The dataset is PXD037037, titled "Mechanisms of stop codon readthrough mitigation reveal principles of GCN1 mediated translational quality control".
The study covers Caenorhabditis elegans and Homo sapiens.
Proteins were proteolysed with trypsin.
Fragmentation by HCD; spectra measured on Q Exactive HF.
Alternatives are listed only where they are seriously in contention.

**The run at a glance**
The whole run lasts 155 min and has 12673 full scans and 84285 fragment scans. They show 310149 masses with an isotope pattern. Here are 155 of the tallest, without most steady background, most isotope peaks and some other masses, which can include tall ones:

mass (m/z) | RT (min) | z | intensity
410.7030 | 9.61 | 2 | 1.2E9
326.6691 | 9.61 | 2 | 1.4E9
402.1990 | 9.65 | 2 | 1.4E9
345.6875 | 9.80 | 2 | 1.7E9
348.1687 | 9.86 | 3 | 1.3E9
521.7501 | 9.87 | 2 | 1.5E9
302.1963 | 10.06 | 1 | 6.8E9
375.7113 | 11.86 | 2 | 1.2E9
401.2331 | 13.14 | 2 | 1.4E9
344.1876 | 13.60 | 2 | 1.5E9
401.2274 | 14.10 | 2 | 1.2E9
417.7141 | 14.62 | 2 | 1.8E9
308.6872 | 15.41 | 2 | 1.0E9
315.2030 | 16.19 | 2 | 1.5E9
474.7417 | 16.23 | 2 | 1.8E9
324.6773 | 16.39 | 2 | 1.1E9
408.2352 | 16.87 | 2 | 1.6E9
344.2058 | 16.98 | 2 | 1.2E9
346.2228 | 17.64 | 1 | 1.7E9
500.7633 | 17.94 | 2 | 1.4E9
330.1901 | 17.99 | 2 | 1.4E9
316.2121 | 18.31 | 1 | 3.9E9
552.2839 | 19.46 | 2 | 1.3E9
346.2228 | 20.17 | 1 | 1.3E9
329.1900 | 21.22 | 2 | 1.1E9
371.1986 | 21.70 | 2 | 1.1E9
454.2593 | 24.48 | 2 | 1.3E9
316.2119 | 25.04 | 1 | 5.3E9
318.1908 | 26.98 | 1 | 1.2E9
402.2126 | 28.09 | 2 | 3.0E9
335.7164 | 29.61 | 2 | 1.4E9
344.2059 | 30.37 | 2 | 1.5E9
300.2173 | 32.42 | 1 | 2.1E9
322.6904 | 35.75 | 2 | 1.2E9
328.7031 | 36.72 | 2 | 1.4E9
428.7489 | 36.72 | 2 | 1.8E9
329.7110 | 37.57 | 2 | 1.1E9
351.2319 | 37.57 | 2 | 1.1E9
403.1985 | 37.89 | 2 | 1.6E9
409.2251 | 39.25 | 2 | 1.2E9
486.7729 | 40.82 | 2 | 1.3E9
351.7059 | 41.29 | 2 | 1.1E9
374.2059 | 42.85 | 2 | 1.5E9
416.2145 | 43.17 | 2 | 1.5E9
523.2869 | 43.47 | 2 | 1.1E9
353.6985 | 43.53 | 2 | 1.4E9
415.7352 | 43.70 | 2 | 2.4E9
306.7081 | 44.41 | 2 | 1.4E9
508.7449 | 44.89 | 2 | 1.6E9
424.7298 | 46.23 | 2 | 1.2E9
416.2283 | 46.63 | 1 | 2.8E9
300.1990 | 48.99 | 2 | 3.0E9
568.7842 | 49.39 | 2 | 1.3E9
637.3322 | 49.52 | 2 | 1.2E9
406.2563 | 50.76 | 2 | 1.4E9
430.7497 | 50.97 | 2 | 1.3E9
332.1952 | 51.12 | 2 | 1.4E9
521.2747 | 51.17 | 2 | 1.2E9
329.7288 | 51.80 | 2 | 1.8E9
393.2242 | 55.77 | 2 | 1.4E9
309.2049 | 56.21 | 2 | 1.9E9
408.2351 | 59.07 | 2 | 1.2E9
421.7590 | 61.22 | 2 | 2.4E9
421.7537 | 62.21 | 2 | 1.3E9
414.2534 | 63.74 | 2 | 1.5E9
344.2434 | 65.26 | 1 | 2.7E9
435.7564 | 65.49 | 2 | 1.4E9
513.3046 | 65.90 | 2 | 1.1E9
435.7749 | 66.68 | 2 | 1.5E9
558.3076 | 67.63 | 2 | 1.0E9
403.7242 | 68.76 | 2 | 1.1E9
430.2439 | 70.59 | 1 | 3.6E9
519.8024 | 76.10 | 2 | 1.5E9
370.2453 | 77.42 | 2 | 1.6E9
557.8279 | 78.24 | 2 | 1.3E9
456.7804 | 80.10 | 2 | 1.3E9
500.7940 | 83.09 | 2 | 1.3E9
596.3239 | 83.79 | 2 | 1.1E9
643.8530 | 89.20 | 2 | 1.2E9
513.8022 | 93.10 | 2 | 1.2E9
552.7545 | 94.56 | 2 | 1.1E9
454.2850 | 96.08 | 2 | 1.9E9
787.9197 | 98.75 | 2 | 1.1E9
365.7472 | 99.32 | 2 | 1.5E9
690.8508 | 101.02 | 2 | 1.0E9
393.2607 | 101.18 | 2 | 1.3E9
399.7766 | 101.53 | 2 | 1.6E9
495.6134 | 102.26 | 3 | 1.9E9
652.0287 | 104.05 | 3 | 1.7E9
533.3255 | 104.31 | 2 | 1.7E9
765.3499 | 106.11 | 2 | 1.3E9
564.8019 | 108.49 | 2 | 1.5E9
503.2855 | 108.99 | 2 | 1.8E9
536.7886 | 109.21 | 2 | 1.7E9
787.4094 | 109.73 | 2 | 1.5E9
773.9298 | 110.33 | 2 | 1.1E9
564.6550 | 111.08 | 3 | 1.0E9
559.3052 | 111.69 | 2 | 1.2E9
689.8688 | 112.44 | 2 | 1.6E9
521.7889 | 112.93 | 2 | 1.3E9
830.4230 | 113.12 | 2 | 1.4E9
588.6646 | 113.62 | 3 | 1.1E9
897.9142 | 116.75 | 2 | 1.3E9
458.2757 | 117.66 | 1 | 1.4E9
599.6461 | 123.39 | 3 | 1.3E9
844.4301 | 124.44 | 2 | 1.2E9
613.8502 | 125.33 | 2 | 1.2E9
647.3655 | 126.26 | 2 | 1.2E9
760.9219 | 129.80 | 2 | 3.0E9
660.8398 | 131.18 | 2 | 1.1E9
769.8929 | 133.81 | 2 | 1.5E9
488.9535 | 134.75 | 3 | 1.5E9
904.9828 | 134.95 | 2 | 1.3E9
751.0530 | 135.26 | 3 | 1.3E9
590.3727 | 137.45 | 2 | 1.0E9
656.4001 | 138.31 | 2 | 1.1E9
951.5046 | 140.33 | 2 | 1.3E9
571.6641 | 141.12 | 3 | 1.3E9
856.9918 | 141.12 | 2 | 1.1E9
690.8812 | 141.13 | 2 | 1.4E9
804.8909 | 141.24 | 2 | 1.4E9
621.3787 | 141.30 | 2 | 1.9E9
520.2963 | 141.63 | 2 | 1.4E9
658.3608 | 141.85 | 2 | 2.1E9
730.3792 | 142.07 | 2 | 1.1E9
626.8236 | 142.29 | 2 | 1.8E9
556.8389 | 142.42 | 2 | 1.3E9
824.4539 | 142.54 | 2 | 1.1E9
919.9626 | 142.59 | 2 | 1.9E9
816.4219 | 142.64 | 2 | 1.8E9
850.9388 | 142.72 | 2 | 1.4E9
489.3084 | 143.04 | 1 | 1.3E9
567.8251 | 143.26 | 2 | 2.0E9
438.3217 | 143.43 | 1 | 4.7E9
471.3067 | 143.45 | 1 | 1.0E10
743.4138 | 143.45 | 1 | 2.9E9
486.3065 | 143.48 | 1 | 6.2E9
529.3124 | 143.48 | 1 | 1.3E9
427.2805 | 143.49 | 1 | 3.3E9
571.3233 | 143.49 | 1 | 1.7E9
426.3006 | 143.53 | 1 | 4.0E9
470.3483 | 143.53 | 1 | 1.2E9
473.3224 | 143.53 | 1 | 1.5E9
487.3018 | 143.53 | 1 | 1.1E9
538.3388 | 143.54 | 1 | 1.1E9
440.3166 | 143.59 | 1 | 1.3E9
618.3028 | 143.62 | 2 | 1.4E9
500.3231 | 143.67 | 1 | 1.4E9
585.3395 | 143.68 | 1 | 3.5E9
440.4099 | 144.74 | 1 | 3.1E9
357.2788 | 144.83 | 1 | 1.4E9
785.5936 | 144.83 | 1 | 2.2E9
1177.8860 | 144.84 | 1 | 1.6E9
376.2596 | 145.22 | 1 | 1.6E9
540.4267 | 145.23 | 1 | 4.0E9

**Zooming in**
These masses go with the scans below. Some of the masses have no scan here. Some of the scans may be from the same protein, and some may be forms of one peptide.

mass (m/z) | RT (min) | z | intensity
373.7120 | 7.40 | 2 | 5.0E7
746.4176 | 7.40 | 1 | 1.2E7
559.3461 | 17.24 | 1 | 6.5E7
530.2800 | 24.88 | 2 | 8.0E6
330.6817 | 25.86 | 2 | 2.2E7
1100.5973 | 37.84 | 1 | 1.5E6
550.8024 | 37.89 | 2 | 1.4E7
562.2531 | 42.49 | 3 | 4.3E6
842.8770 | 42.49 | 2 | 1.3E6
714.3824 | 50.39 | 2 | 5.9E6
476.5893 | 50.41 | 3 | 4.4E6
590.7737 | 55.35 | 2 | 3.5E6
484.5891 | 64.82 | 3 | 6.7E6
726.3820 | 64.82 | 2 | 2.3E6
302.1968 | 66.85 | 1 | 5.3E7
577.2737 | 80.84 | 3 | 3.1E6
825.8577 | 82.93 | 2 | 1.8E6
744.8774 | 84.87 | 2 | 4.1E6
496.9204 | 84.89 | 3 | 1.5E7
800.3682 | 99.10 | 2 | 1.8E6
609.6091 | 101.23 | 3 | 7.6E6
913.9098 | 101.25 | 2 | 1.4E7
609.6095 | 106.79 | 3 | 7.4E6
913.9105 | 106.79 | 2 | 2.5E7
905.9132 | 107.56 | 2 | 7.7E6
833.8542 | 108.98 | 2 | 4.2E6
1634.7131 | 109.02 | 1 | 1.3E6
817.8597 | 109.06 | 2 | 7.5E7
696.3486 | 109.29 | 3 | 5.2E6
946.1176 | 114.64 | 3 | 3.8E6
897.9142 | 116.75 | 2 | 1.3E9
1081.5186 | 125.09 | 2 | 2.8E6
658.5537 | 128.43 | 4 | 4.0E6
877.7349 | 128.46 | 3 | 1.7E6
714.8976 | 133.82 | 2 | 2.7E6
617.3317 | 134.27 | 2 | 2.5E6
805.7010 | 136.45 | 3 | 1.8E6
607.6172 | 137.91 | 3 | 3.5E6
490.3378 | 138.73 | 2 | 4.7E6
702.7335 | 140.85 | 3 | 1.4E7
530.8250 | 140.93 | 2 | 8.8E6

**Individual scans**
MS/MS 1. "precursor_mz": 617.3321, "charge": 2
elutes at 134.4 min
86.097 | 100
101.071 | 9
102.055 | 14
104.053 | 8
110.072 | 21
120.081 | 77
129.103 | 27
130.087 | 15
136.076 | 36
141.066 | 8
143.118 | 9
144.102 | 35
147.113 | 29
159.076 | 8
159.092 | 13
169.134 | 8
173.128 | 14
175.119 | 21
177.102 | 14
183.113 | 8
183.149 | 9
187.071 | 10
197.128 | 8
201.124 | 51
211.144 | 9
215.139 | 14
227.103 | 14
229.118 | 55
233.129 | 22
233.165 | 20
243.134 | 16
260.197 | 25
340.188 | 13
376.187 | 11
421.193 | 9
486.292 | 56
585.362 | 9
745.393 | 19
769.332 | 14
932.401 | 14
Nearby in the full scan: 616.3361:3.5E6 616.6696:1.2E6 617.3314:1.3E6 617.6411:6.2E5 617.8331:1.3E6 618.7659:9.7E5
Likeliest peptide: VEFIC(cam)VPELK (confidence 99%)
Fragment matches: y1 = 147.11; y2 = 260.20; y4 = 486.29; y5 = 585.36; y6 = 745.39; b2 = 229.12; b3 = 376.19; y1-H2O = 129.10; y1-NH3 = 130.09; a2 = 201.12; int(VP-CO) = 169.13; int(VP) = 197.13; int(EL-CO) = 215.14; int(PE) = 227.10; int(EL) = 243.13; int(PEL) = 340.19; int(FIC(cam)) = 421.19; imm(L/I) = 86.10; imm(E) = 102.06; imm(F) = 120.08

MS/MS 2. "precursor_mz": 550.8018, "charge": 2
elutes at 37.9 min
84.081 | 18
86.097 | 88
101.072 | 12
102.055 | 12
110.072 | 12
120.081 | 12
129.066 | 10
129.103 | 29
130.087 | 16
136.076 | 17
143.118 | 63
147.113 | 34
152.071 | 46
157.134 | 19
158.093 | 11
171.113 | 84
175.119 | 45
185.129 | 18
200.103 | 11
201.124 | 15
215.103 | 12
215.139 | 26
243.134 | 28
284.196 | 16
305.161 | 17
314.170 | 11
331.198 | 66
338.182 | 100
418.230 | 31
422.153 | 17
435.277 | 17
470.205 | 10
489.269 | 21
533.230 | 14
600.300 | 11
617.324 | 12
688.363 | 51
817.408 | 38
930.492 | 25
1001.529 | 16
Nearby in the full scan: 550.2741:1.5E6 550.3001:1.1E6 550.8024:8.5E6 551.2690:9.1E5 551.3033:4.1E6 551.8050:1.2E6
Likeliest peptide: VALEAQASPSK (confidence 99%)
Fragment matches: y1 = 147.11; y3 = 331.20; y4 = 418.23; y5 = 489.27; y6 = 617.32; y7 = 688.36; y8 = 817.41; y9 = 930.49; y10 = 1001.53; b2 = 171.11; b3 = 284.20; y1-H2O = 129.10; y1-NH3 = 130.09; y3-NH3 = 314.17; y6-NH3 = 600.30; a2 = 143.12; int(AL-CO) = 157.13; int(AL) = 185.13; int(AQ) = 200.10; int(LE-CO) = 215.14; int(LE) = 243.13; imm(K-NH3) = 84.08; imm(L/I) = 86.10; imm(Q) = 101.07; imm(E) = 102.06

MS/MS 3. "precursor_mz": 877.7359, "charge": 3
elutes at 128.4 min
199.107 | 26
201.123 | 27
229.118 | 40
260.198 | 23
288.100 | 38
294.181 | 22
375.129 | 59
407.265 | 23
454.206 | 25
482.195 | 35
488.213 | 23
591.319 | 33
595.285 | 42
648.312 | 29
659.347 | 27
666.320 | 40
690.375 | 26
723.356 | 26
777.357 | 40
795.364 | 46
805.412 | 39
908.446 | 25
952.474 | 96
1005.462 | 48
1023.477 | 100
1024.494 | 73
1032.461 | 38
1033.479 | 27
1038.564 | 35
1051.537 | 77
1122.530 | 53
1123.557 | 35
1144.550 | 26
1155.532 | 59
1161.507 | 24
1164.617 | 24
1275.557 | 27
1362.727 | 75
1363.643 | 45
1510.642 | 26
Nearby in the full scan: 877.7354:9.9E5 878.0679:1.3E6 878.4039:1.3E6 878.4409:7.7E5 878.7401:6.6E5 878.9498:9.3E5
Likeliest peptide: ESQHLAELDVFSNEDEEHDFLK (confidence 99%)
Fragment matches: y2 = 260.20; y3 = 407.27; y5 = 659.35; y8 = 1032.46; y9 = 1161.51; y10 = 1275.56; b4 = 482.20; b5 = 595.29; b6 = 666.32; b7 = 795.36; b8 = 908.45; b9 = 1023.48; b10 = 1122.53; b6-H2O = 648.31; b7-H2O = 777.36; b9-H2O = 1005.46; a4 = 454.21

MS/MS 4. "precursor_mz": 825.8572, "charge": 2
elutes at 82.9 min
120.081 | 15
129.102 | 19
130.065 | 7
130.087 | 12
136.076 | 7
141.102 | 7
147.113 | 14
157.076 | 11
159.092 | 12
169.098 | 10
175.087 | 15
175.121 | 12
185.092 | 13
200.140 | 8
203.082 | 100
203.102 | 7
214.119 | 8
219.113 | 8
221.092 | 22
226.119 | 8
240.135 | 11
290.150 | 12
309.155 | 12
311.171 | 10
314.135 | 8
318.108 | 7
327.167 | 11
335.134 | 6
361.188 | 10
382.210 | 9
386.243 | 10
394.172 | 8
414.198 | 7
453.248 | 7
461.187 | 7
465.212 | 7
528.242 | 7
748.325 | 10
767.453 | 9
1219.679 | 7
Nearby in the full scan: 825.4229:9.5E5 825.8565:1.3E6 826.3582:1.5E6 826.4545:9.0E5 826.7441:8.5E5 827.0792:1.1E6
Likeliest peptide: TTEEWANAPTQSNW(ox) (confidence 40%); or another sequence or form (confidence 60%)
Fragment matches: y1 = 221.09; y2 = 335.13; y6 = 748.33; b2 = 203.10; b4 = 461.19; y1-H2O = 203.08; y2-NH3 = 318.11; b2-H2O = 185.09; b3-H2O = 314.14; imm(W) = 159.09

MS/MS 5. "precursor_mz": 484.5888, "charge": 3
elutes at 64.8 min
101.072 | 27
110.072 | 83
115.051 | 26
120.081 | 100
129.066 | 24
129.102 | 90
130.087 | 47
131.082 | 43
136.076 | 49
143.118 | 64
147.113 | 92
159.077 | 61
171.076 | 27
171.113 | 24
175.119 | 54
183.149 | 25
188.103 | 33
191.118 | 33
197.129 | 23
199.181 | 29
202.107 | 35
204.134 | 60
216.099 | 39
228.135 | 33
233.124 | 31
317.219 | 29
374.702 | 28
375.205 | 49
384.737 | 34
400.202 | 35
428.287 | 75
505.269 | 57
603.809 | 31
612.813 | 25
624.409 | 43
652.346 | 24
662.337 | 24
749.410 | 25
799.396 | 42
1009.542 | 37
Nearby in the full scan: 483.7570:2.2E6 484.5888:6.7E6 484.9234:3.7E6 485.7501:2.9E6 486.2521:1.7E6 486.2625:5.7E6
Likeliest peptide: GGLNTPLHESELGK (confidence 99%)
Fragment matches: y1 = 147.11; y2 = 204.13; y3 = 317.22; y6 = 662.34; y7 = 799.40; y7^2 = 400.20; y9 = 1009.54; y9^2 = 505.27; y11^2 = 612.81; b2 = 115.05; b3 = 228.14; y1-H2O = 129.10; y1-NH3 = 130.09; y11-H2O^2 = 603.81; imm(H) = 110.07

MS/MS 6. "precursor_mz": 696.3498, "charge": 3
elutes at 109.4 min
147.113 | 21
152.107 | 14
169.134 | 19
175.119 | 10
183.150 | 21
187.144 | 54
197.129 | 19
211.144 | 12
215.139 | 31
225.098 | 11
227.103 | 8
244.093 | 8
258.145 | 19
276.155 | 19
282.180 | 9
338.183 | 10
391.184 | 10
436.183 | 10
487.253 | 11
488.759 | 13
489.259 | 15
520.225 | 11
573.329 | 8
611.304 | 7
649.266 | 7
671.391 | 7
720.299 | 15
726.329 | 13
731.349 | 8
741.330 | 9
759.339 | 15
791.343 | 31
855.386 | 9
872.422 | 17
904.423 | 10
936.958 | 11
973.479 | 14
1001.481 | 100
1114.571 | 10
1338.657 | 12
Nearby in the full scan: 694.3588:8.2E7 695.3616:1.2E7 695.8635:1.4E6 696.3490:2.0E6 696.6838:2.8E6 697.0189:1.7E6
Likeliest peptide: LTSSNFVSHIPIAAEEDEK (confidence 99%)
Fragment matches: y1 = 147.11; y2 = 276.16; y3 = 391.18; y4 = 520.23; y5 = 649.27; y6 = 720.30; y7 = 791.34; y8 = 904.42; y9 = 1001.48; y10 = 1114.57; y12 = 1338.66; y17^2 = 936.96; b2 = 215.14; b9 = 973.48; y2-H2O = 258.15; b2-H2O = 197.13; a2 = 187.14; int(IP-CO) = 183.15; int(IP) = 211.14; int(SH) = 225.10; int(PIA) = 282.18; int(SHI) = 338.18; int(SSNF) = 436.18; int(PIAAEE) = 611.30

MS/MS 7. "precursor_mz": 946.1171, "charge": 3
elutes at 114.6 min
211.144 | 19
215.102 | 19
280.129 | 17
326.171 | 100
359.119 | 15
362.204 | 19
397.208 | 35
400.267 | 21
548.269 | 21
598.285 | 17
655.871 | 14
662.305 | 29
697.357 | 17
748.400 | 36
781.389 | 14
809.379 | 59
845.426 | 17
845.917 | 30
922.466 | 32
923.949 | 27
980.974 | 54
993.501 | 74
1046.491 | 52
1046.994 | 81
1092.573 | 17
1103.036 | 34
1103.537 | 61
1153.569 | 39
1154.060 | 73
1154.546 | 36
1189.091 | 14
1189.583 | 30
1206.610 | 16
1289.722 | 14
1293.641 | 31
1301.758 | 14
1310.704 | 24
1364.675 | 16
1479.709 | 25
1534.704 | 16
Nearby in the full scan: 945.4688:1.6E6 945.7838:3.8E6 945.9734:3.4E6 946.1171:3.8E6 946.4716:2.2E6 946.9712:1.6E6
Likeliest peptide: VDENATLMNGVETTGPARDDVPETFR selected as M+2 (confidence 90%)
Fragment matches: y6 = 748.40; y14^2 = 781.39; y15^2 = 845.92; y17^2 = 923.95; y18^2 = 980.97; y19^2 = 1046.49; y20^2 = 1103.04; y21^2 = 1153.57; y22^2 = 1189.09; b2 = 215.10; y7-H2O = 845.43; int(VPE) = 326.17; int(DEN) = 359.12; y19^2 iso1 = 1046.99; y20^2 iso1 = 1103.54; y22^2 iso1 = 1189.58

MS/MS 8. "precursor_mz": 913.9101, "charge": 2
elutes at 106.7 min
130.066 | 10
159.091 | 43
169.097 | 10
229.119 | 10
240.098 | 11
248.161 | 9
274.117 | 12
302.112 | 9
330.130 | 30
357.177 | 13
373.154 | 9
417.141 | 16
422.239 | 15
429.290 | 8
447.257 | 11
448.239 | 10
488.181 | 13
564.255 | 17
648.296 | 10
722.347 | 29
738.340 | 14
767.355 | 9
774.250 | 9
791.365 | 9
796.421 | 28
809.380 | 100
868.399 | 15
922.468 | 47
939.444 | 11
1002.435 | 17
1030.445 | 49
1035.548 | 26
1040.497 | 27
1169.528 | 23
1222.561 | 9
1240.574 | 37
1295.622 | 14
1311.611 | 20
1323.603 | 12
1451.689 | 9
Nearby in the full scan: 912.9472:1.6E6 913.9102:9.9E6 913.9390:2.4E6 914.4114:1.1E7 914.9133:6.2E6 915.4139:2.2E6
Likeliest peptide: VDDWAAETATW(diox)TAETK (confidence 85%); or another sequence or form (confidence 15%)
Fragment matches: y2 = 248.16; y4 = 448.24; y6 = 767.36; y7 = 868.40; y8 = 939.44; y9 = 1040.50; y10 = 1169.53; y11 = 1240.57; y12 = 1311.61; b3 = 330.13; y11-H2O = 1222.56; int(DWA) = 373.15; int(DDW) = 417.14; int(DDWA) = 488.18; imm(W) = 159.09

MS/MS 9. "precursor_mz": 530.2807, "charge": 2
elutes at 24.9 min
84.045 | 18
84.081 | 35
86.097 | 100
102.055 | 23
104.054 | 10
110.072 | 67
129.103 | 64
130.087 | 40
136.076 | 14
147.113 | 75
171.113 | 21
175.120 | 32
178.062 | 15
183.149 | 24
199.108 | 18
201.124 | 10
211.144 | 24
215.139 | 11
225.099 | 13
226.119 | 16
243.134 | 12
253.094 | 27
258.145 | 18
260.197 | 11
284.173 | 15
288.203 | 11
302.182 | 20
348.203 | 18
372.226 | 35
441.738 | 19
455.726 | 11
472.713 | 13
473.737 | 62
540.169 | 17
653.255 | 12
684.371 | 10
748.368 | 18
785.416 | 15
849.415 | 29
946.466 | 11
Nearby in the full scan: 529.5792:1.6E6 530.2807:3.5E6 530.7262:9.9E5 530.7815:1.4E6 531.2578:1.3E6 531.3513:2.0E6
Likeliest peptide: LPTTM(ox)QPQK (confidence 99%)
Fragment matches: y1 = 147.11; y3 = 372.23; y6 = 748.37; y7 = 849.42; y8 = 946.47; y8^2 = 473.74; b2 = 211.14; y1-H2O = 129.10; y1-NH3 = 130.09; y2-NH3 = 258.15; y6-CH4SO = 684.37; y7-CH4SO = 785.42; y8-CH4SO^2 = 441.74; a2 = 183.15; int(PT-CO) = 171.11; int(PT) = 199.11; int(QP) = 226.12; imm(Q-NH3) = 84.05; imm(K-NH3) = 84.08; imm(L/I) = 86.10; imm(M) = 104.05

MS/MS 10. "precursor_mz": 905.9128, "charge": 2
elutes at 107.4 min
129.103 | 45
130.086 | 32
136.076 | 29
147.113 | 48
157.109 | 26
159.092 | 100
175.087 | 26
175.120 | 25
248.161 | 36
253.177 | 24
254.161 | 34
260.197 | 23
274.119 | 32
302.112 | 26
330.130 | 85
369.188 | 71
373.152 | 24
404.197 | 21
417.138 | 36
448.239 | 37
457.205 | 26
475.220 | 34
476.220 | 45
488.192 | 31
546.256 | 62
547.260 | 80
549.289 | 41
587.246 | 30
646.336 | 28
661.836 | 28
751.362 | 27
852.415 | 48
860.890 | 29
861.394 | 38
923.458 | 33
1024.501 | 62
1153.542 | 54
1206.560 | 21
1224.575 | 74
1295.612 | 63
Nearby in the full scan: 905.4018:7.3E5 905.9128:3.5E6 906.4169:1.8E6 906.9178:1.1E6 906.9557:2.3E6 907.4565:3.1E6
Against scan 8, this peptide measures about 15.99 Da lighter. The peaks in common include scan 8's b3, y2 and y4. Moved by the same mass: scan 8's y6 to 751.36, y7 to 852.42, y9 to 1024.50, y10 to 1153.54, y11 to 1224.58.
Likeliest peptide: VDDWAAETATW(ox)TAETK (confidence 90%)
Fragment matches: y1 = 147.11; y2 = 248.16; y4 = 448.24; y5 = 549.29; y6 = 751.36; y7 = 852.42; y9 = 1024.50; y10 = 1153.54; y11 = 1224.58; y12 = 1295.61; b3 = 330.13; b5 = 587.25; y1-H2O = 129.10; y1-NH3 = 130.09; y11-H2O = 1206.56; int(DW-CO) = 274.12; int(DW) = 302.11; int(DWA) = 373.15; int(DDW) = 417.14; imm(W) = 159.09

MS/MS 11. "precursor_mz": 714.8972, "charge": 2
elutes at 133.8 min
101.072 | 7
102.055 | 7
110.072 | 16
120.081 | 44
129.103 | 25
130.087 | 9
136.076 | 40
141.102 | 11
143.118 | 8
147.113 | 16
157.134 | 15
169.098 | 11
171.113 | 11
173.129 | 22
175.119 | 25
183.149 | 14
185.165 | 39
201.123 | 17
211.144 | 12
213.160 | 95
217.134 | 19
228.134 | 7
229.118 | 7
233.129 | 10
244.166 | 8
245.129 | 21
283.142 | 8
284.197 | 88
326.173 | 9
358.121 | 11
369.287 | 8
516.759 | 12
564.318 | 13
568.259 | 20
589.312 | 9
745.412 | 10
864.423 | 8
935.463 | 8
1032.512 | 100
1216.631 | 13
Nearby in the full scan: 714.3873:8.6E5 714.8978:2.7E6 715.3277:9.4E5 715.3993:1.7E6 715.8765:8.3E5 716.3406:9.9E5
Likeliest peptide: LVAIPANADEFIR (confidence 99%)
Fragment matches: y1 = 175.12; y4 = 564.32; y7 = 864.42; y8 = 935.46; y9 = 1032.51; y9^2 = 516.76; y11 = 1216.63; b2 = 213.16; b3 = 284.20; a2 = 185.17; int(PA-CO) = 141.10; int(VA-CO) = 143.12; int(PA) = 169.10; int(VA) = 171.11; int(IP-CO) = 183.15; int(IP) = 211.14; int(PAN) = 283.14; imm(E) = 102.06; imm(F) = 120.08

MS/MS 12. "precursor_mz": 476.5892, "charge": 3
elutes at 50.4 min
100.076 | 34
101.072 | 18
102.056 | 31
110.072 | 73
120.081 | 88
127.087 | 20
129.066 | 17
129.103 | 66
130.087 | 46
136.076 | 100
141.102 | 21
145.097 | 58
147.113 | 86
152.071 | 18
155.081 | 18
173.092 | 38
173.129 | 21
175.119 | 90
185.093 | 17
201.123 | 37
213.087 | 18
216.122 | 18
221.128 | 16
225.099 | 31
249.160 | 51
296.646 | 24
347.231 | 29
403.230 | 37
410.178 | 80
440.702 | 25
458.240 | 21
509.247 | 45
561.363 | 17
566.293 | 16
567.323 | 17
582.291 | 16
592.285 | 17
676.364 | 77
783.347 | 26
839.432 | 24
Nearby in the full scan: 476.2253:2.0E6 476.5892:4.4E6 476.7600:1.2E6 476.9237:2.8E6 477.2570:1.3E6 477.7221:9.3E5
Likeliest peptide: HSANVTEQTISIK (confidence 99%)
Fragment matches: y1 = 147.11; y3 = 347.23; y5 = 561.36; b2 = 225.10; b4 = 410.18; b5 = 509.25; y1-H2O = 129.10; y1-NH3 = 130.09; b6-H2O = 592.29; b6-H2O^2 = 296.65; imm(Q) = 101.07; imm(E) = 102.06; imm(H) = 110.07

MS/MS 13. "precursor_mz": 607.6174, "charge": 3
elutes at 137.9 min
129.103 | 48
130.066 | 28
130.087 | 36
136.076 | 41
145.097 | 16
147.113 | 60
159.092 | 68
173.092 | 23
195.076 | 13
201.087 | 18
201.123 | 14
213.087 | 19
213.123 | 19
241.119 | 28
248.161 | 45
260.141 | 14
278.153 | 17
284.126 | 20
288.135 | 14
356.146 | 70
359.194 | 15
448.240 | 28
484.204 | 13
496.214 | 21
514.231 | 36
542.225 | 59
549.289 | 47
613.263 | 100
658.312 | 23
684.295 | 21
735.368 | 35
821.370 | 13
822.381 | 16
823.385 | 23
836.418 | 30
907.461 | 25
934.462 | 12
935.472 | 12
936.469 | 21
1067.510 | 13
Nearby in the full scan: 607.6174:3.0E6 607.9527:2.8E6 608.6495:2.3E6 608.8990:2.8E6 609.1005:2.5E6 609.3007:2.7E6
Compared with scan 10, the neutral mass is about 10.02 Da heavier. Recurring here: scan 10's y1, y2, y4 and y5.
Likeliest peptide: (+26)-VDDWAAETATWTAETK (confidence 90%)
Fragment matches: y1 = 147.11; y2 = 248.16; y4 = 448.24; y5 = 549.29; y6 = 735.37; y7 = 836.42; y8 = 907.46; b2 = 241.12; b3 = 356.15; b4 = 542.23; b5 = 613.26; b6 = 684.30; y1-H2O = 129.10; y1-NH3 = 130.09; y3-H2O = 359.19; a2 = 213.12; a4 = 514.23; int(TA-CO) = 145.10; int(TA) = 173.09; int(AE) = 201.09; int(TW-CO) = 260.14; int(TW) = 288.14; imm(W) = 159.09

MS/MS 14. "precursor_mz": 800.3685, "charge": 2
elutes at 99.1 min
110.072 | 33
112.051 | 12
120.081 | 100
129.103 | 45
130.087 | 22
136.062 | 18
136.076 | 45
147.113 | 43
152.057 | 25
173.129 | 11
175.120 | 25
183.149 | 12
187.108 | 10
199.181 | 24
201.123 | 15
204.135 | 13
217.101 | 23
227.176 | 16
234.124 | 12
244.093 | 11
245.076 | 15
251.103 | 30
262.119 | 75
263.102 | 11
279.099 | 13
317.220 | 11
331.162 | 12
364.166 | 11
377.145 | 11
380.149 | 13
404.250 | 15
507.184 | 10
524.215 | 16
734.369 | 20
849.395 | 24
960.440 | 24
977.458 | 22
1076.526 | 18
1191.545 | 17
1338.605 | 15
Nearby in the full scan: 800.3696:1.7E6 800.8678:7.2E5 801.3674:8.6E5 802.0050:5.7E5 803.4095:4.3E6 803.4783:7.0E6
Likeliest peptide: FNFDVQDSDQSGLK (confidence 99%)
Fragment matches: y1 = 147.11; y3 = 317.22; y4 = 404.25; y7 = 734.37; y8 = 849.40; y9 = 977.46; y10 = 1076.53; y11 = 1191.55; b2 = 262.12; b4 = 524.22; y1-H2O = 129.10; y1-NH3 = 130.09; b4-NH3 = 507.18; a2 = 234.12; int(QD) = 244.09; int(FD) = 263.10; int(NFD) = 377.15; imm(F) = 120.08

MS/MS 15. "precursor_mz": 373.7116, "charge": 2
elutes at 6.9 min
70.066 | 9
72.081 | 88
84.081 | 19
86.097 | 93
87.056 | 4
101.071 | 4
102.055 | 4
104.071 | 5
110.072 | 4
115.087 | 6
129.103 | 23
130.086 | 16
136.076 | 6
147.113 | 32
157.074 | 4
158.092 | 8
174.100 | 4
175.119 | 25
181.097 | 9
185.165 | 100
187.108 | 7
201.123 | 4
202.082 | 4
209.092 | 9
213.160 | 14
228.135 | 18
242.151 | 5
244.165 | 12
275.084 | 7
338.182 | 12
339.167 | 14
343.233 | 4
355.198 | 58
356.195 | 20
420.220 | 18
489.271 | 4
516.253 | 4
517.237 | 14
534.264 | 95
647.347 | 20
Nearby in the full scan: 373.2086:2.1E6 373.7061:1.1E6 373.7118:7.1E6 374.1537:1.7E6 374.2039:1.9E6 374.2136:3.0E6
Likeliest peptide: VINSSAR (confidence 98%)
Fragment matches: y1 = 175.12; y4 = 420.22; y5 = 534.26; y6 = 647.35; b2 = 213.16; y1-NH3 = 158.09; y5-H2O = 516.25; y5-NH3 = 517.24; a2 = 185.17; int(NS) = 202.08; int(IN) = 228.14; imm(V) = 72.08; imm(L/I) = 86.10; imm(N) = 87.06

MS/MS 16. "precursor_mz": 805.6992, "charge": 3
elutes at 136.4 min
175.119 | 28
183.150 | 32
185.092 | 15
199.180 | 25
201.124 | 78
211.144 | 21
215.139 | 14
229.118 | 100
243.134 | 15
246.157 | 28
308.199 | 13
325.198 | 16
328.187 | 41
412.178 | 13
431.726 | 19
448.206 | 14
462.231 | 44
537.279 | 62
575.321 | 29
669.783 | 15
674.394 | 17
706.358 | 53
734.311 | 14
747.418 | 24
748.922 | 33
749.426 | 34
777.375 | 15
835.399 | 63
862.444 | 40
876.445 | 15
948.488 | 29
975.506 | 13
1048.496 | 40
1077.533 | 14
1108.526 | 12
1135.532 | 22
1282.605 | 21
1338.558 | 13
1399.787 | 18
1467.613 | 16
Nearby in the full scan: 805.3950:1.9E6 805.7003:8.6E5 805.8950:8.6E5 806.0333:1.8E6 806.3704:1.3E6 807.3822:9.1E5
Likeliest peptide: PARPDPIDMDDDELEMLSEAR (confidence 99%)
Fragment matches: y1 = 175.12; y2 = 246.16; y4 = 462.23; y5 = 575.32; y6 = 706.36; y7 = 835.40; y8 = 948.49; y9 = 1077.53; b3 = 325.20; b5 = 537.28; b7 = 747.42; b8 = 862.44; b8^2 = 431.73; b12 = 1338.56; b12^2 = 669.78; b13 = 1467.61; b13^2 = 734.31; int(PI-CO) = 183.15; int(LS) = 201.12; int(PI) = 211.14; int(EL-CO) = 215.14; int(ID) = 229.12; int(EL) = 243.13

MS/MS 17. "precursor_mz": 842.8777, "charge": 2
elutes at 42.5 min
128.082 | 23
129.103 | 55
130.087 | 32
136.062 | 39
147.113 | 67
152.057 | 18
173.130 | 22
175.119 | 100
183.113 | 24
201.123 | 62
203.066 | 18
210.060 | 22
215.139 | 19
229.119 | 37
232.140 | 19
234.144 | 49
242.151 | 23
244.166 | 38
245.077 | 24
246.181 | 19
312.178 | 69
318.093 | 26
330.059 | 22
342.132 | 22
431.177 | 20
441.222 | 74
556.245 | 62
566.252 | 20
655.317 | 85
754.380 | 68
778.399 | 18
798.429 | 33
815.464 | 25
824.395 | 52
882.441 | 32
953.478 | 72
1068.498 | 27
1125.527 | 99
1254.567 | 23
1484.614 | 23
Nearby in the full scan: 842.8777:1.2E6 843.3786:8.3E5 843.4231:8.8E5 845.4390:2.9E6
Likeliest peptide: LSDDEGDAQVVDEHR (confidence 99%)
Fragment matches: y1 = 175.12; y2 = 312.18; y3 = 441.22; y4 = 556.25; y5 = 655.32; y6 = 754.38; y7 = 882.44; y8 = 953.48; y9 = 1068.50; y10 = 1125.53; y11 = 1254.57; y13 = 1484.61; b2 = 201.12; b4 = 431.18; b2-H2O = 183.11; a2 = 173.13; int(SD) = 203.07; int(DE) = 245.08; int(SDD) = 318.09

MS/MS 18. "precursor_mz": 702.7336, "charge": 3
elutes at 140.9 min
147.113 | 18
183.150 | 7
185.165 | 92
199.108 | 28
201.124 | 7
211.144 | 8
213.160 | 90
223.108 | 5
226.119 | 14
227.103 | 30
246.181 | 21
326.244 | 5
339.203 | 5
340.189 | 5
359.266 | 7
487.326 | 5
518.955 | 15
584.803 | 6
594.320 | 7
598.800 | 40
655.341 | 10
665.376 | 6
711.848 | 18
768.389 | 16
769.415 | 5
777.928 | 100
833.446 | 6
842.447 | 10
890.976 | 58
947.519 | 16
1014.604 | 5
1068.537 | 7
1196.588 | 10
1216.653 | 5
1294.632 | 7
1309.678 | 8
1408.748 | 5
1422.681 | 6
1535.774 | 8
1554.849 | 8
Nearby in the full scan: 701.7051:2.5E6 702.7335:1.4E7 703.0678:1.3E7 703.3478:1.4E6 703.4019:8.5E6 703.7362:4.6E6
Likeliest peptide: LVLPEPQISDRELEQIVK (confidence 99%)
Fragment matches: y1 = 147.11; y2 = 246.18; y3 = 359.27; y4 = 487.33; y8 = 1014.60; y10 = 1216.65; y11^2 = 665.38; y13 = 1554.85; y13^2 = 777.93; y14^2 = 842.45; y15^2 = 890.98; y15^3 = 594.32; y16^2 = 947.52; b2 = 213.16; b3 = 326.24; y13-NH3^2 = 769.42; y14-H2O^2 = 833.45; a2 = 185.17; int(LP-CO) = 183.15; int(PE-CO) = 199.11; int(IS) = 201.12; int(LP) = 211.14; int(PQ) = 226.12; int(PE) = 227.10; int(PQI) = 339.20; int(LPE) = 340.19

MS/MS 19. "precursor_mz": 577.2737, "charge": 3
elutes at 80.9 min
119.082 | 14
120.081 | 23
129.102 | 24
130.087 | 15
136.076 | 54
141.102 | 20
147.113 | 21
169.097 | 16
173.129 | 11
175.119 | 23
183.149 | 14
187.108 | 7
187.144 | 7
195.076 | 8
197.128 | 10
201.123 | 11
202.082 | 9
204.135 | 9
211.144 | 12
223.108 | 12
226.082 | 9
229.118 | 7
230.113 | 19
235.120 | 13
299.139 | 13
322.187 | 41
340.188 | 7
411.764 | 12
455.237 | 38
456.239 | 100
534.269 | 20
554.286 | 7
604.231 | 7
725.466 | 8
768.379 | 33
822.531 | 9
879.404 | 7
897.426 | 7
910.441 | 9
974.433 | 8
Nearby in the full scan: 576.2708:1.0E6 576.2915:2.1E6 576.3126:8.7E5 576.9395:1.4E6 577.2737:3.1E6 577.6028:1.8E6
Likeliest peptide: QNSYEPLEPHPDFR selected as M+1 (confidence 90%)
Fragment matches: y1 = 175.12; y2 = 322.19; y4 = 534.27; y6 = 768.38; y7 = 897.43; y9^2 = 554.29; y7-H2O = 879.40; b2-NH3 = 226.08; b5-H2O = 604.23; int(EPL) = 340.19; imm(F) = 120.08; imm(Y) = 136.08

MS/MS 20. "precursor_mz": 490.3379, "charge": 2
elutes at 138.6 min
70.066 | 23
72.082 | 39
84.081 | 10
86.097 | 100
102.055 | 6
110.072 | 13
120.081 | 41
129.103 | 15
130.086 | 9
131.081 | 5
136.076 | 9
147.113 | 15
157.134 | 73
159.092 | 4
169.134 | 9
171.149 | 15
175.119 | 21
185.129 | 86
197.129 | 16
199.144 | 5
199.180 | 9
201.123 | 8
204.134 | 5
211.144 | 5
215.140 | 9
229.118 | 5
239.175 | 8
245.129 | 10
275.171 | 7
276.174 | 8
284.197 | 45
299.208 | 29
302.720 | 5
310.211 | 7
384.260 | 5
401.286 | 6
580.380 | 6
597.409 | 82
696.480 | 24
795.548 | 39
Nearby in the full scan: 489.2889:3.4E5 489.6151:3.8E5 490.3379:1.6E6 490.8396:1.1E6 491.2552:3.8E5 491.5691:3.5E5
Likeliest peptide: AIVVPVLLR (confidence 85%); or another sequence or form (confidence 15%)
Fragment matches: y1 = 175.12; y3 = 401.29; y5 = 597.41; y5^2 = 299.21; y6 = 696.48; y7 = 795.55; b2 = 185.13; b3 = 284.20; y3-NH3 = 384.26; y5-NH3 = 580.38; a2 = 157.13; int(VP-CO) = 169.13; int(VV-CO) = 171.15; int(VP) = 197.13; int(VV) = 199.14; int(PVL) = 310.21; imm(P) = 70.07; imm(V) = 72.08; imm(L/I) = 86.10

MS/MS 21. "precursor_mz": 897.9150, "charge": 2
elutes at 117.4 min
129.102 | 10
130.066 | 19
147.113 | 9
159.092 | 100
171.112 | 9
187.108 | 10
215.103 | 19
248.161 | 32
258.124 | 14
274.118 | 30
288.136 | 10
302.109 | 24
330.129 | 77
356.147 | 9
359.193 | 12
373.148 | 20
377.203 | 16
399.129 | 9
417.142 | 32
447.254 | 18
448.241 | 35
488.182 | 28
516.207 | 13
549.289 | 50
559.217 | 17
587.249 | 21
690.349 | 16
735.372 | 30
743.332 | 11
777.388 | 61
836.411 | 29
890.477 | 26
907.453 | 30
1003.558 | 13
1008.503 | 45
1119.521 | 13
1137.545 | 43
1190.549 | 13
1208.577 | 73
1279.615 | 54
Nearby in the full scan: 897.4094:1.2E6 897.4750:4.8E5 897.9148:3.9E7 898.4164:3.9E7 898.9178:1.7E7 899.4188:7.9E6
Compared with scan 10, the neutral mass is about 16.00 Da lighter. The peaks in common include scan 10's b3, b5, y1, y2, y4 and y5. Shifted by that mass: that scan's y6 to 735.37, y7 to 836.41, y9 to 1008.50, y10 to 1137.55, y11 to 1208.58.
Likeliest peptide: VDDWAAETATWTAETK (confidence 99%)
Fragment matches: y1 = 147.11; y2 = 248.16; y3 = 377.20; y4 = 448.24; y5 = 549.29; y6 = 735.37; y7 = 836.41; y8 = 907.45; y9 = 1008.50; y10 = 1137.55; y11 = 1208.58; y12 = 1279.62; b2 = 215.10; b3 = 330.13; b4 = 516.21; b5 = 587.25; y1-H2O = 129.10; y3-H2O = 359.19; y10-H2O = 1119.52; a2 = 187.11; int(WA) = 258.12; int(TW) = 288.14; int(DWA) = 373.15; int(DDW) = 417.14; imm(W) = 159.09

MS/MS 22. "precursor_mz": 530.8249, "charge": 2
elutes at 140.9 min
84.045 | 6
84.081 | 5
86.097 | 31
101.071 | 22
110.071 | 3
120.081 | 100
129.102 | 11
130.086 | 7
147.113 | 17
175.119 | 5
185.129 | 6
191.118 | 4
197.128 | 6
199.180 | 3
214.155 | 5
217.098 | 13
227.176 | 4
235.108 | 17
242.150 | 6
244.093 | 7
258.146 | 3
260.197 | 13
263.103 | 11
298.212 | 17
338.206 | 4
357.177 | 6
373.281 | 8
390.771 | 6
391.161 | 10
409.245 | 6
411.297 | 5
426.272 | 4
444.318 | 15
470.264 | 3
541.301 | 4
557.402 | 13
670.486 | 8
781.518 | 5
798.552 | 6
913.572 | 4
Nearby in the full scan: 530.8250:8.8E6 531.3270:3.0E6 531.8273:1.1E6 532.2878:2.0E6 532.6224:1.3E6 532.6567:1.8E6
Likeliest peptide: FDQIIALLK (confidence 99%)
Fragment matches: y1 = 147.11; y2 = 260.20; y3 = 373.28; y4 = 444.32; y5 = 557.40; y6 = 670.49; y7 = 798.55; y8 = 913.57; b2 = 263.10; b3 = 391.16; y1-H2O = 129.10; y1-NH3 = 130.09; y7-NH3 = 781.52; a2 = 235.11; int(IA) = 185.13; int(II-CO) = 199.18; int(QI-CO) = 214.16; int(II) = 227.18; int(QI) = 242.15; int(DQ) = 244.09; int(IIA) = 298.21; int(DQI) = 357.18; int(IIAL) = 411.30; int(QIIA) = 426.27; int(DQII) = 470.26; imm(Q-NH3) = 84.05; imm(K-NH3) = 84.08; imm(L/I) = 86.10; imm(Q) = 101.07; imm(F) = 120.08

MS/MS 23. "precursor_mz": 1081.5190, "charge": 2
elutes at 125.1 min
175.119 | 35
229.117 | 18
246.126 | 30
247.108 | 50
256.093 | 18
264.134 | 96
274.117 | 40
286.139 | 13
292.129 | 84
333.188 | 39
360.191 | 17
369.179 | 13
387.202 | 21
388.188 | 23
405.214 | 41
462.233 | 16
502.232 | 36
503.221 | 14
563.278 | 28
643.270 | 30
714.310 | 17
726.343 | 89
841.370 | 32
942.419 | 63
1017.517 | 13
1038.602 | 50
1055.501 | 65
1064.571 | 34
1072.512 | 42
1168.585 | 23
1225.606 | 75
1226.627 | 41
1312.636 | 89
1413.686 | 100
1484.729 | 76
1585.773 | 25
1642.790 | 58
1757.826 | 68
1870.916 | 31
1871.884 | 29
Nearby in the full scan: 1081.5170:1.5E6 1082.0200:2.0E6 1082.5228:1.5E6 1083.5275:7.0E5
Likeliest peptide: QYIDGTATSGLLTDYTESAR (confidence 99%)
Fragment matches: y1 = 175.12; y3 = 333.19; y4 = 462.23; y5 = 563.28; y6 = 726.34; y7 = 841.37; y8 = 942.42; y9 = 1055.50; y10 = 1168.59; y11 = 1225.61; y12 = 1312.64; y13 = 1413.69; y14 = 1484.73; y15 = 1585.77; y16 = 1642.79; y17 = 1757.83; y18 = 1870.92; b2 = 292.13; b3 = 405.21; b2-H2O = 274.12; b3-H2O = 387.20; b3-NH3 = 388.19; b4-H2O = 502.23; a2 = 264.13; precursor-H2O^2 = 1072.51; int(ID) = 229.12; int(IDG) = 286.14

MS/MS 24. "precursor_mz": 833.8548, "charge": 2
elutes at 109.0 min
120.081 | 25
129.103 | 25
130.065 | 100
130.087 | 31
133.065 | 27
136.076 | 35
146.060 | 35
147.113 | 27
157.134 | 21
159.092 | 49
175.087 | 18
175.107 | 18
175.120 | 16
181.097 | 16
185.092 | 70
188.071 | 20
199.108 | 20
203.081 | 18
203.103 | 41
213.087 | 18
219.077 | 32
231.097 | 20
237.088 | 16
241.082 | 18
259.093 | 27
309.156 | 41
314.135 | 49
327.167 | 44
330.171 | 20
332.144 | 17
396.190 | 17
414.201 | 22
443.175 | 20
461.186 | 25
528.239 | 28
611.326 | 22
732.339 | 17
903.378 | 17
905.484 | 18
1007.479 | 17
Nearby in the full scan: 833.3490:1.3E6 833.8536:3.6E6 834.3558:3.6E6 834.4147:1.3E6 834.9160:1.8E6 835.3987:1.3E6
Likeliest peptide: TTEEWANAPTQSNW(diox) (confidence 30%); or TTEEW(diox)ANAPTQSNW (confidence 5%); or another sequence or form (confidence 65%)
Positional isomers that this scan does not fully resolve.
Fragment matches for the first candidate: y1 = 237.09; b2 = 203.10; b3 = 332.14; b4 = 461.19; b8 = 903.38; y1-H2O = 219.08; b2-H2O = 185.09; b3-H2O = 314.14; b4-H2O = 443.18; a2 = 175.11; int(PTQ-H2O) = 309.16; int(PTQ) = 327.17; int(PTQS) = 414.20; int(PTQSN) = 528.24; imm(W) = 159.09

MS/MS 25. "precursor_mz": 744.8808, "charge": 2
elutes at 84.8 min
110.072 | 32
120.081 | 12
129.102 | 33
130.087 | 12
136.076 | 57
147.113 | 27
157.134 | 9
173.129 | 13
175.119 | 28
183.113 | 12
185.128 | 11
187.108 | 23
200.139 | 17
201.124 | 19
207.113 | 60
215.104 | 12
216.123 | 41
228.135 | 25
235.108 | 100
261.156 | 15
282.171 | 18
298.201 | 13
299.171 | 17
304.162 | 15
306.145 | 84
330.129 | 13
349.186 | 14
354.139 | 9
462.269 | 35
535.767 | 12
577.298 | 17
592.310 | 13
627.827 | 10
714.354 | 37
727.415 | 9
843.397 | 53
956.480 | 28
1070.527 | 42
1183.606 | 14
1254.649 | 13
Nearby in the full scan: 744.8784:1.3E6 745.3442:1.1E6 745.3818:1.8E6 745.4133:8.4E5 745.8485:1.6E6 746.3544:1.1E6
Likeliest peptide: AYALNIEHDISSR (confidence 99%)
Fragment matches: y1 = 175.12; y3 = 349.19; y4 = 462.27; y5 = 577.30; y6 = 714.35; y7 = 843.40; y8 = 956.48; y9 = 1070.53; y9^2 = 535.77; y10 = 1183.61; y10^2 = 592.31; y11 = 1254.65; y11^2 = 627.83; b2 = 235.11; b3 = 306.15; a2 = 207.11; int(AL-CO) = 157.13; int(IS-CO) = 173.13; int(IS-H2O) = 183.11; int(AL) = 185.13; int(LN-CO) = 200.14; int(IS) = 201.12; int(LN) = 228.14; int(ALN) = 299.17; imm(H) = 110.07; imm(Y) = 136.08

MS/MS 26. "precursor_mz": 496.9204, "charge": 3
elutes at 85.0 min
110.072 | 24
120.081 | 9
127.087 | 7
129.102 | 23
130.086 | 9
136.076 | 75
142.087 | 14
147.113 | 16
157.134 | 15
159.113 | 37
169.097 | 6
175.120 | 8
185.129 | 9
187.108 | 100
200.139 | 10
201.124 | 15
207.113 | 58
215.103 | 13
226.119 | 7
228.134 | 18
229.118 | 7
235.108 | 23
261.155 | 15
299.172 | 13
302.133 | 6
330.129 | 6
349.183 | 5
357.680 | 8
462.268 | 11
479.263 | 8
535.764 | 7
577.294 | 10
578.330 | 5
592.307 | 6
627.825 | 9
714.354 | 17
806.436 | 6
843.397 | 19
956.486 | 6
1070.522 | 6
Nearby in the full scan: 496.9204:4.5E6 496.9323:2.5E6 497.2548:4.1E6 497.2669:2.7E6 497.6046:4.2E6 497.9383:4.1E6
The same neutral mass as scan 25, in a different charge state and at about the same time. Shared peaks include scan 25's y5, y6, y7, y8, y9, y9^2, y10^2 and y11^2.
Likeliest peptide: AYALNIEHDISSR (confidence 99%)
Fragment matches: y1 = 175.12; y3 = 349.18; y4 = 462.27; y5 = 577.29; y6 = 714.35; y6^2 = 357.68; y7 = 843.40; y8 = 956.49; y9 = 1070.52; y9^2 = 535.76; y10^2 = 592.31; y11^2 = 627.83; b2 = 235.11; a2 = 207.11; int(AL-CO) = 157.13; int(AL) = 185.13; int(LN-CO) = 200.14; int(IS) = 201.12; int(LN) = 228.13; int(DI) = 229.12; int(ALN) = 299.17; imm(H) = 110.07; imm(Y) = 136.08

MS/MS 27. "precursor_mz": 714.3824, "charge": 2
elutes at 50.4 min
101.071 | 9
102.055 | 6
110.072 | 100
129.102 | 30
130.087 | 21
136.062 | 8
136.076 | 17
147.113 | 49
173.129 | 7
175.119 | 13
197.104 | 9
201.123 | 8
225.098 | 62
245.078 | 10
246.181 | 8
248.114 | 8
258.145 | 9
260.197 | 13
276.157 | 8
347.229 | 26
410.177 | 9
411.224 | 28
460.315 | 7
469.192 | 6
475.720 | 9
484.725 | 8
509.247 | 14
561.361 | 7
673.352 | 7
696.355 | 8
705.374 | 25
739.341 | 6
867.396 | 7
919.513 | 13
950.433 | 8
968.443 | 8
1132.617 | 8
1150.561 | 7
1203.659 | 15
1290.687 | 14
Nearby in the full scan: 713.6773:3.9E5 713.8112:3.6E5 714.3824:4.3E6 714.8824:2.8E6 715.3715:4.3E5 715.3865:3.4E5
Same neutral mass as scan 12, at another charge and at about the same time. Recurring here: scan 12's b2, b4, b5, y1, y3 and y5.
Likeliest peptide: HSANVTEQTISIK (confidence 99%)
Fragment matches: y1 = 147.11; y2 = 260.20; y3 = 347.23; y4 = 460.32; y5 = 561.36; y8 = 919.51; y10 = 1132.62; y11 = 1203.66; y12 = 1290.69; b2 = 225.10; b4 = 410.18; b5 = 509.25; b7 = 739.34; b8 = 867.40; b9 = 968.44; b9^2 = 484.73; y1-H2O = 129.10; y1-NH3 = 130.09; b9-H2O = 950.43; b9-H2O^2 = 475.72; a2 = 197.10; precursor-H2O^2 = 705.37; int(VT-CO) = 173.13; int(VT) = 201.12; imm(Q) = 101.07; imm(E) = 102.06; imm(H) = 110.07

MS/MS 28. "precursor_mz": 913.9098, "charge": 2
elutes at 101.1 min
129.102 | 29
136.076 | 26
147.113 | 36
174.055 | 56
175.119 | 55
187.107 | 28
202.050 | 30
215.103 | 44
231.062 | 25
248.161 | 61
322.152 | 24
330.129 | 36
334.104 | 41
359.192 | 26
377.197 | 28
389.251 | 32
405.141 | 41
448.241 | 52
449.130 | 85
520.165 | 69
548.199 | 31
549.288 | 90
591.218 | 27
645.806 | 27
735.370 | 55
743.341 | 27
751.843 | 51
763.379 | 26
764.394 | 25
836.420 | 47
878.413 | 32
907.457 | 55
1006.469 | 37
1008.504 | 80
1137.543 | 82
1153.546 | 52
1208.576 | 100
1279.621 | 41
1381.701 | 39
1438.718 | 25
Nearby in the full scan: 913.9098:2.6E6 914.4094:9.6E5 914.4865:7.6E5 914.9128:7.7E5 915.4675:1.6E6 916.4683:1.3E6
The same precursor as scan 8, but 6 min earlier. A modification may sit on another residue here, which would move the fragments between the two sites. Recurring here: scan 8's b3, y2 and y4.
Likeliest peptide: VDDW(diox)AAETATWTAETK (confidence 90%)
Fragment matches: y1 = 147.11; y2 = 248.16; y4 = 448.24; y5 = 549.29; y6 = 735.37; y7 = 836.42; y8 = 907.46; y9 = 1008.50; y10 = 1137.54; y11 = 1208.58; y12 = 1279.62; b2 = 215.10; b3 = 330.13; b4 = 548.20; y1-H2O = 129.10; y3-H2O = 359.19; a2 = 187.11; int(DD) = 231.06; int(DW(diox)) = 334.10; int(DW(diox)A) = 405.14; int(DDW(diox)) = 449.13; int(DDW(diox)A) = 520.17

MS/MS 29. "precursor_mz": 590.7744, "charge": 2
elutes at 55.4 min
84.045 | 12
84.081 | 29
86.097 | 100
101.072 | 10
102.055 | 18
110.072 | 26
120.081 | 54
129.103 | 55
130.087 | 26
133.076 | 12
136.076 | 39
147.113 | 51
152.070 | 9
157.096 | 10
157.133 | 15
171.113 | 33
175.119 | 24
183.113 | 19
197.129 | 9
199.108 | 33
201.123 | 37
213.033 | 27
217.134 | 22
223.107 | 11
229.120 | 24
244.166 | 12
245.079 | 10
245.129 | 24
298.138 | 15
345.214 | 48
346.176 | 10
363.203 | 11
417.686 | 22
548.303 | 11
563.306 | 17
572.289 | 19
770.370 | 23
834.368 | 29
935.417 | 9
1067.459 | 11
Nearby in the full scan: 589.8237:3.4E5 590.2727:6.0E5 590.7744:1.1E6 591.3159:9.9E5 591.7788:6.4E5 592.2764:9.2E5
Likeliest peptide: LDEDESFPTK (confidence 80%); or FPTPNDM(ox)VDK selected as M+1 (confidence 5%); or another sequence or form (confidence 15%)
The fragments do not clearly separate these candidates.
Fragment matches for the first candidate: y1 = 147.11; y3 = 345.21; y9 = 1067.46; b2 = 229.12; y1-H2O = 129.10; y1-NH3 = 130.09; y8-NH3 = 935.42; a2 = 201.12; int(FPT) = 346.18; imm(E-H2O) = 84.05; imm(K-NH3) = 84.08; imm(L/I) = 86.10; imm(E) = 102.06; imm(F) = 120.08

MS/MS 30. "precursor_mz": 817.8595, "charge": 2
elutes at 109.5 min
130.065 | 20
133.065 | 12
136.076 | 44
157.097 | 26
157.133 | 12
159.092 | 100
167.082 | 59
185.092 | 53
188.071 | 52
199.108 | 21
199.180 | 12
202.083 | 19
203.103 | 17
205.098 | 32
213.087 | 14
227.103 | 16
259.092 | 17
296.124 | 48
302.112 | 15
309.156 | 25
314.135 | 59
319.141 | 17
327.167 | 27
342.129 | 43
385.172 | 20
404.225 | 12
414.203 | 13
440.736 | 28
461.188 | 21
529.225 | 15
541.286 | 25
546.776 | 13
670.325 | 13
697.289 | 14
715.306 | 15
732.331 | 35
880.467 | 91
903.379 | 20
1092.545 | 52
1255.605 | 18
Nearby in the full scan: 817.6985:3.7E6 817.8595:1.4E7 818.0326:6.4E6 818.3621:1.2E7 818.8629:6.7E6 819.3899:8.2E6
Likeliest peptide: TTEEWANAPTQSNW (confidence 90%)
Fragment matches: y1 = 205.10; y2 = 319.14; y6 = 732.33; b2 = 203.10; b4 = 461.19; b8 = 903.38; y2-NH3 = 302.11; y6-NH3 = 715.31; b2-H2O = 185.09; b3-H2O = 314.14; int(PTQ-H2O) = 309.16; int(PTQ) = 327.17; imm(W) = 159.09

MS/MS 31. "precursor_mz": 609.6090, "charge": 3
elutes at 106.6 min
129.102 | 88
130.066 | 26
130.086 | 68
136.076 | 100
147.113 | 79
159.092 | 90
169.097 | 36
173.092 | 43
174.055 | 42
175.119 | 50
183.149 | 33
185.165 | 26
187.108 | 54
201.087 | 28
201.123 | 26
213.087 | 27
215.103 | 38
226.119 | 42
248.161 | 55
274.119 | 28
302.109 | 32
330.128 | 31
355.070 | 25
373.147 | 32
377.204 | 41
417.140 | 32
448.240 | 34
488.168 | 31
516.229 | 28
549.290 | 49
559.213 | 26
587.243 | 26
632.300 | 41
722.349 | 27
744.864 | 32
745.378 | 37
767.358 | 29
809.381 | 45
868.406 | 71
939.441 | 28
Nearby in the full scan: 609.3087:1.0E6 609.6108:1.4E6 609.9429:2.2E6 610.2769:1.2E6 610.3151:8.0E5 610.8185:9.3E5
The same neutral mass as scan 28, at another charge, but 6 min later. A modification may sit on another residue here, which would move the fragments between the two sites. Shared peaks include that scan's b2, b3, y1, y2, y4 and y5.
Likeliest peptide: VDDWAAETATW(diox)TAETK (confidence 90%)
Fragment matches: y1 = 147.11; y2 = 248.16; y3 = 377.20; y4 = 448.24; y5 = 549.29; y6 = 767.36; y7 = 868.41; y8 = 939.44; b2 = 215.10; b3 = 330.13; b5 = 587.24; y1-H2O = 129.10; y1-NH3 = 130.09; a2 = 187.11; int(TA) = 173.09; int(AE) = 201.09; int(DDW) = 417.14; imm(W) = 159.09

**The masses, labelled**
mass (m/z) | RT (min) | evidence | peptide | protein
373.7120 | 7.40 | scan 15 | VINSSAR | msp-32 (or a close relative)
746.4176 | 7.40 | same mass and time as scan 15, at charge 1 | VINSSAR | msp-32 (or a close relative)
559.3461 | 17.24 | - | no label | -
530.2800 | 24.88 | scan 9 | LPTTM(ox)QPQK | pam-1
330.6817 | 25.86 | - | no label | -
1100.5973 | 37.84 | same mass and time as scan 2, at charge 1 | VALEAQASPSK | C48E7.1
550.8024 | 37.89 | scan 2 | VALEAQASPSK | C48E7.1
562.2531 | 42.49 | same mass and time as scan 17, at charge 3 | LSDDEGDAQVVDEHR | utp-20
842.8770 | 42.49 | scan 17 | LSDDEGDAQVVDEHR | utp-20
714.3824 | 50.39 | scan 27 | HSANVTEQTISIK | Protein F37C4.5 (O76449)
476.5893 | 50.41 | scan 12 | HSANVTEQTISIK | Protein F37C4.5 (O76449)
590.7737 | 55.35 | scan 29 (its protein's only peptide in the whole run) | LDEDESFPTK (uncertain) | hxk-3, if the peptide is right (rests on one peptide)
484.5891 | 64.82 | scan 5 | GGLNTPLHESELGK | cdc-5l
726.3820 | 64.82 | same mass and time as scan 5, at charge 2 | GGLNTPLHESELGK | cdc-5l
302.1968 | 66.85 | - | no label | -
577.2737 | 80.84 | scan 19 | QNSYEPLEPHPDFR selected as M+1 | Midasin (L8E6W9)
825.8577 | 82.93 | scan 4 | TTEEWANAPTQSNW(ox) (only a guess) | rps-0, if the peptide is right
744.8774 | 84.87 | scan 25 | AYALNIEHDISSR | nkb-1
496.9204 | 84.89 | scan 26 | AYALNIEHDISSR | nkb-1
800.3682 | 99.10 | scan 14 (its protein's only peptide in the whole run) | FNFDVQDSDQSGLK | vet-2 (rests on one peptide)
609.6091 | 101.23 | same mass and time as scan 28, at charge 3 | VDDW(diox)AAETATWTAETK | rps-0
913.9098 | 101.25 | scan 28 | VDDW(diox)AAETATWTAETK | rps-0
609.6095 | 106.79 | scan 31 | VDDWAAETATW(diox)TAETK | rps-0
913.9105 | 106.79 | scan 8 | VDDWAAETATW(diox)TAETK | rps-0
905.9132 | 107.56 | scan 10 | VDDWAAETATW(ox)TAETK | rps-0
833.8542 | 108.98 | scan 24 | TTEEWANAPTQSNW(diox) (only a guess) | rps-0, if the peptide is right
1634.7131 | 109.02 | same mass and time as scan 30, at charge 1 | TTEEWANAPTQSNW | rps-0
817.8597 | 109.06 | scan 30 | TTEEWANAPTQSNW | rps-0
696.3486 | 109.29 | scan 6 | LTSSNFVSHIPIAAEEDEK | utp-20
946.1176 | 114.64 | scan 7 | VDENATLMNGVETTGPARDDVPETFR selected as M+2 | nkb-1
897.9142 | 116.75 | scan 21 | VDDWAAETATWTAETK | rps-0
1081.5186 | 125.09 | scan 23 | QYIDGTATSGLLTDYTESAR | cdc-5l
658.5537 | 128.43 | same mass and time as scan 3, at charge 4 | ESQHLAELDVFSNEDEEHDFLK | utp-20
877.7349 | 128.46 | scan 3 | ESQHLAELDVFSNEDEEHDFLK | utp-20
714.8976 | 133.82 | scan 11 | LVAIPANADEFIR | Midasin (L8E6W9)
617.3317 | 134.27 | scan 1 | VEFIC(cam)VPELK | utp-20
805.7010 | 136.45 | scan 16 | PARPDPIDMDDDELEMLSEAR | cdc-5l
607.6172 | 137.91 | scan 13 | (+26)-VDDWAAETATWTAETK | rps-0
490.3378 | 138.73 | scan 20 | AIVVPVLLR | utp-20
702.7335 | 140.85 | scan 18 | LVLPEPQISDRELEQIVK | cdc-5l
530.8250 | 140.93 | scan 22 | FDQIIALLK | MD-2-related lipid-recognition domain-containing protein (Q20312)

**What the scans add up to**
- Scans 1, 3, 6, 17 and 20: 5 peptides of DRIM domain-containing protein (utp-20, Q19545). These scans cover residues 377-386, 848-866, 980-1003 and 1546-1567 of its 2637 residues.
- Scans 5, 16, 18 and 23: 4 peptides of Cell division cycle 5-like protein (cdc-5l, G5EFC4). These scans cover residues 137-157, 290-307, 317-336 and 373-386 of its 755 residues.
- Scans 7, 25 and 26: 2 peptides of Sodium/potassium-transporting ATPase subunit beta-1 (nkb-1, Q93235). These scans cover residues 5-30 and 287-299 of its 320 residues.
- Scans 8, 10, 13, 21, 28, 30 and 31: 2 peptides of Small ribosomal subunit protein uS2 (rps-0, P46769). These scans cover residues 247-276 of its 276 residues. Scans 4 and 24 may belong here too.
- Scans 11 and 19: 2 peptides of Midasin (CELE_F55F10.1, L8E6W9). These scans cover residues 1851-1864 and 3352-3364 of its 4362 residues.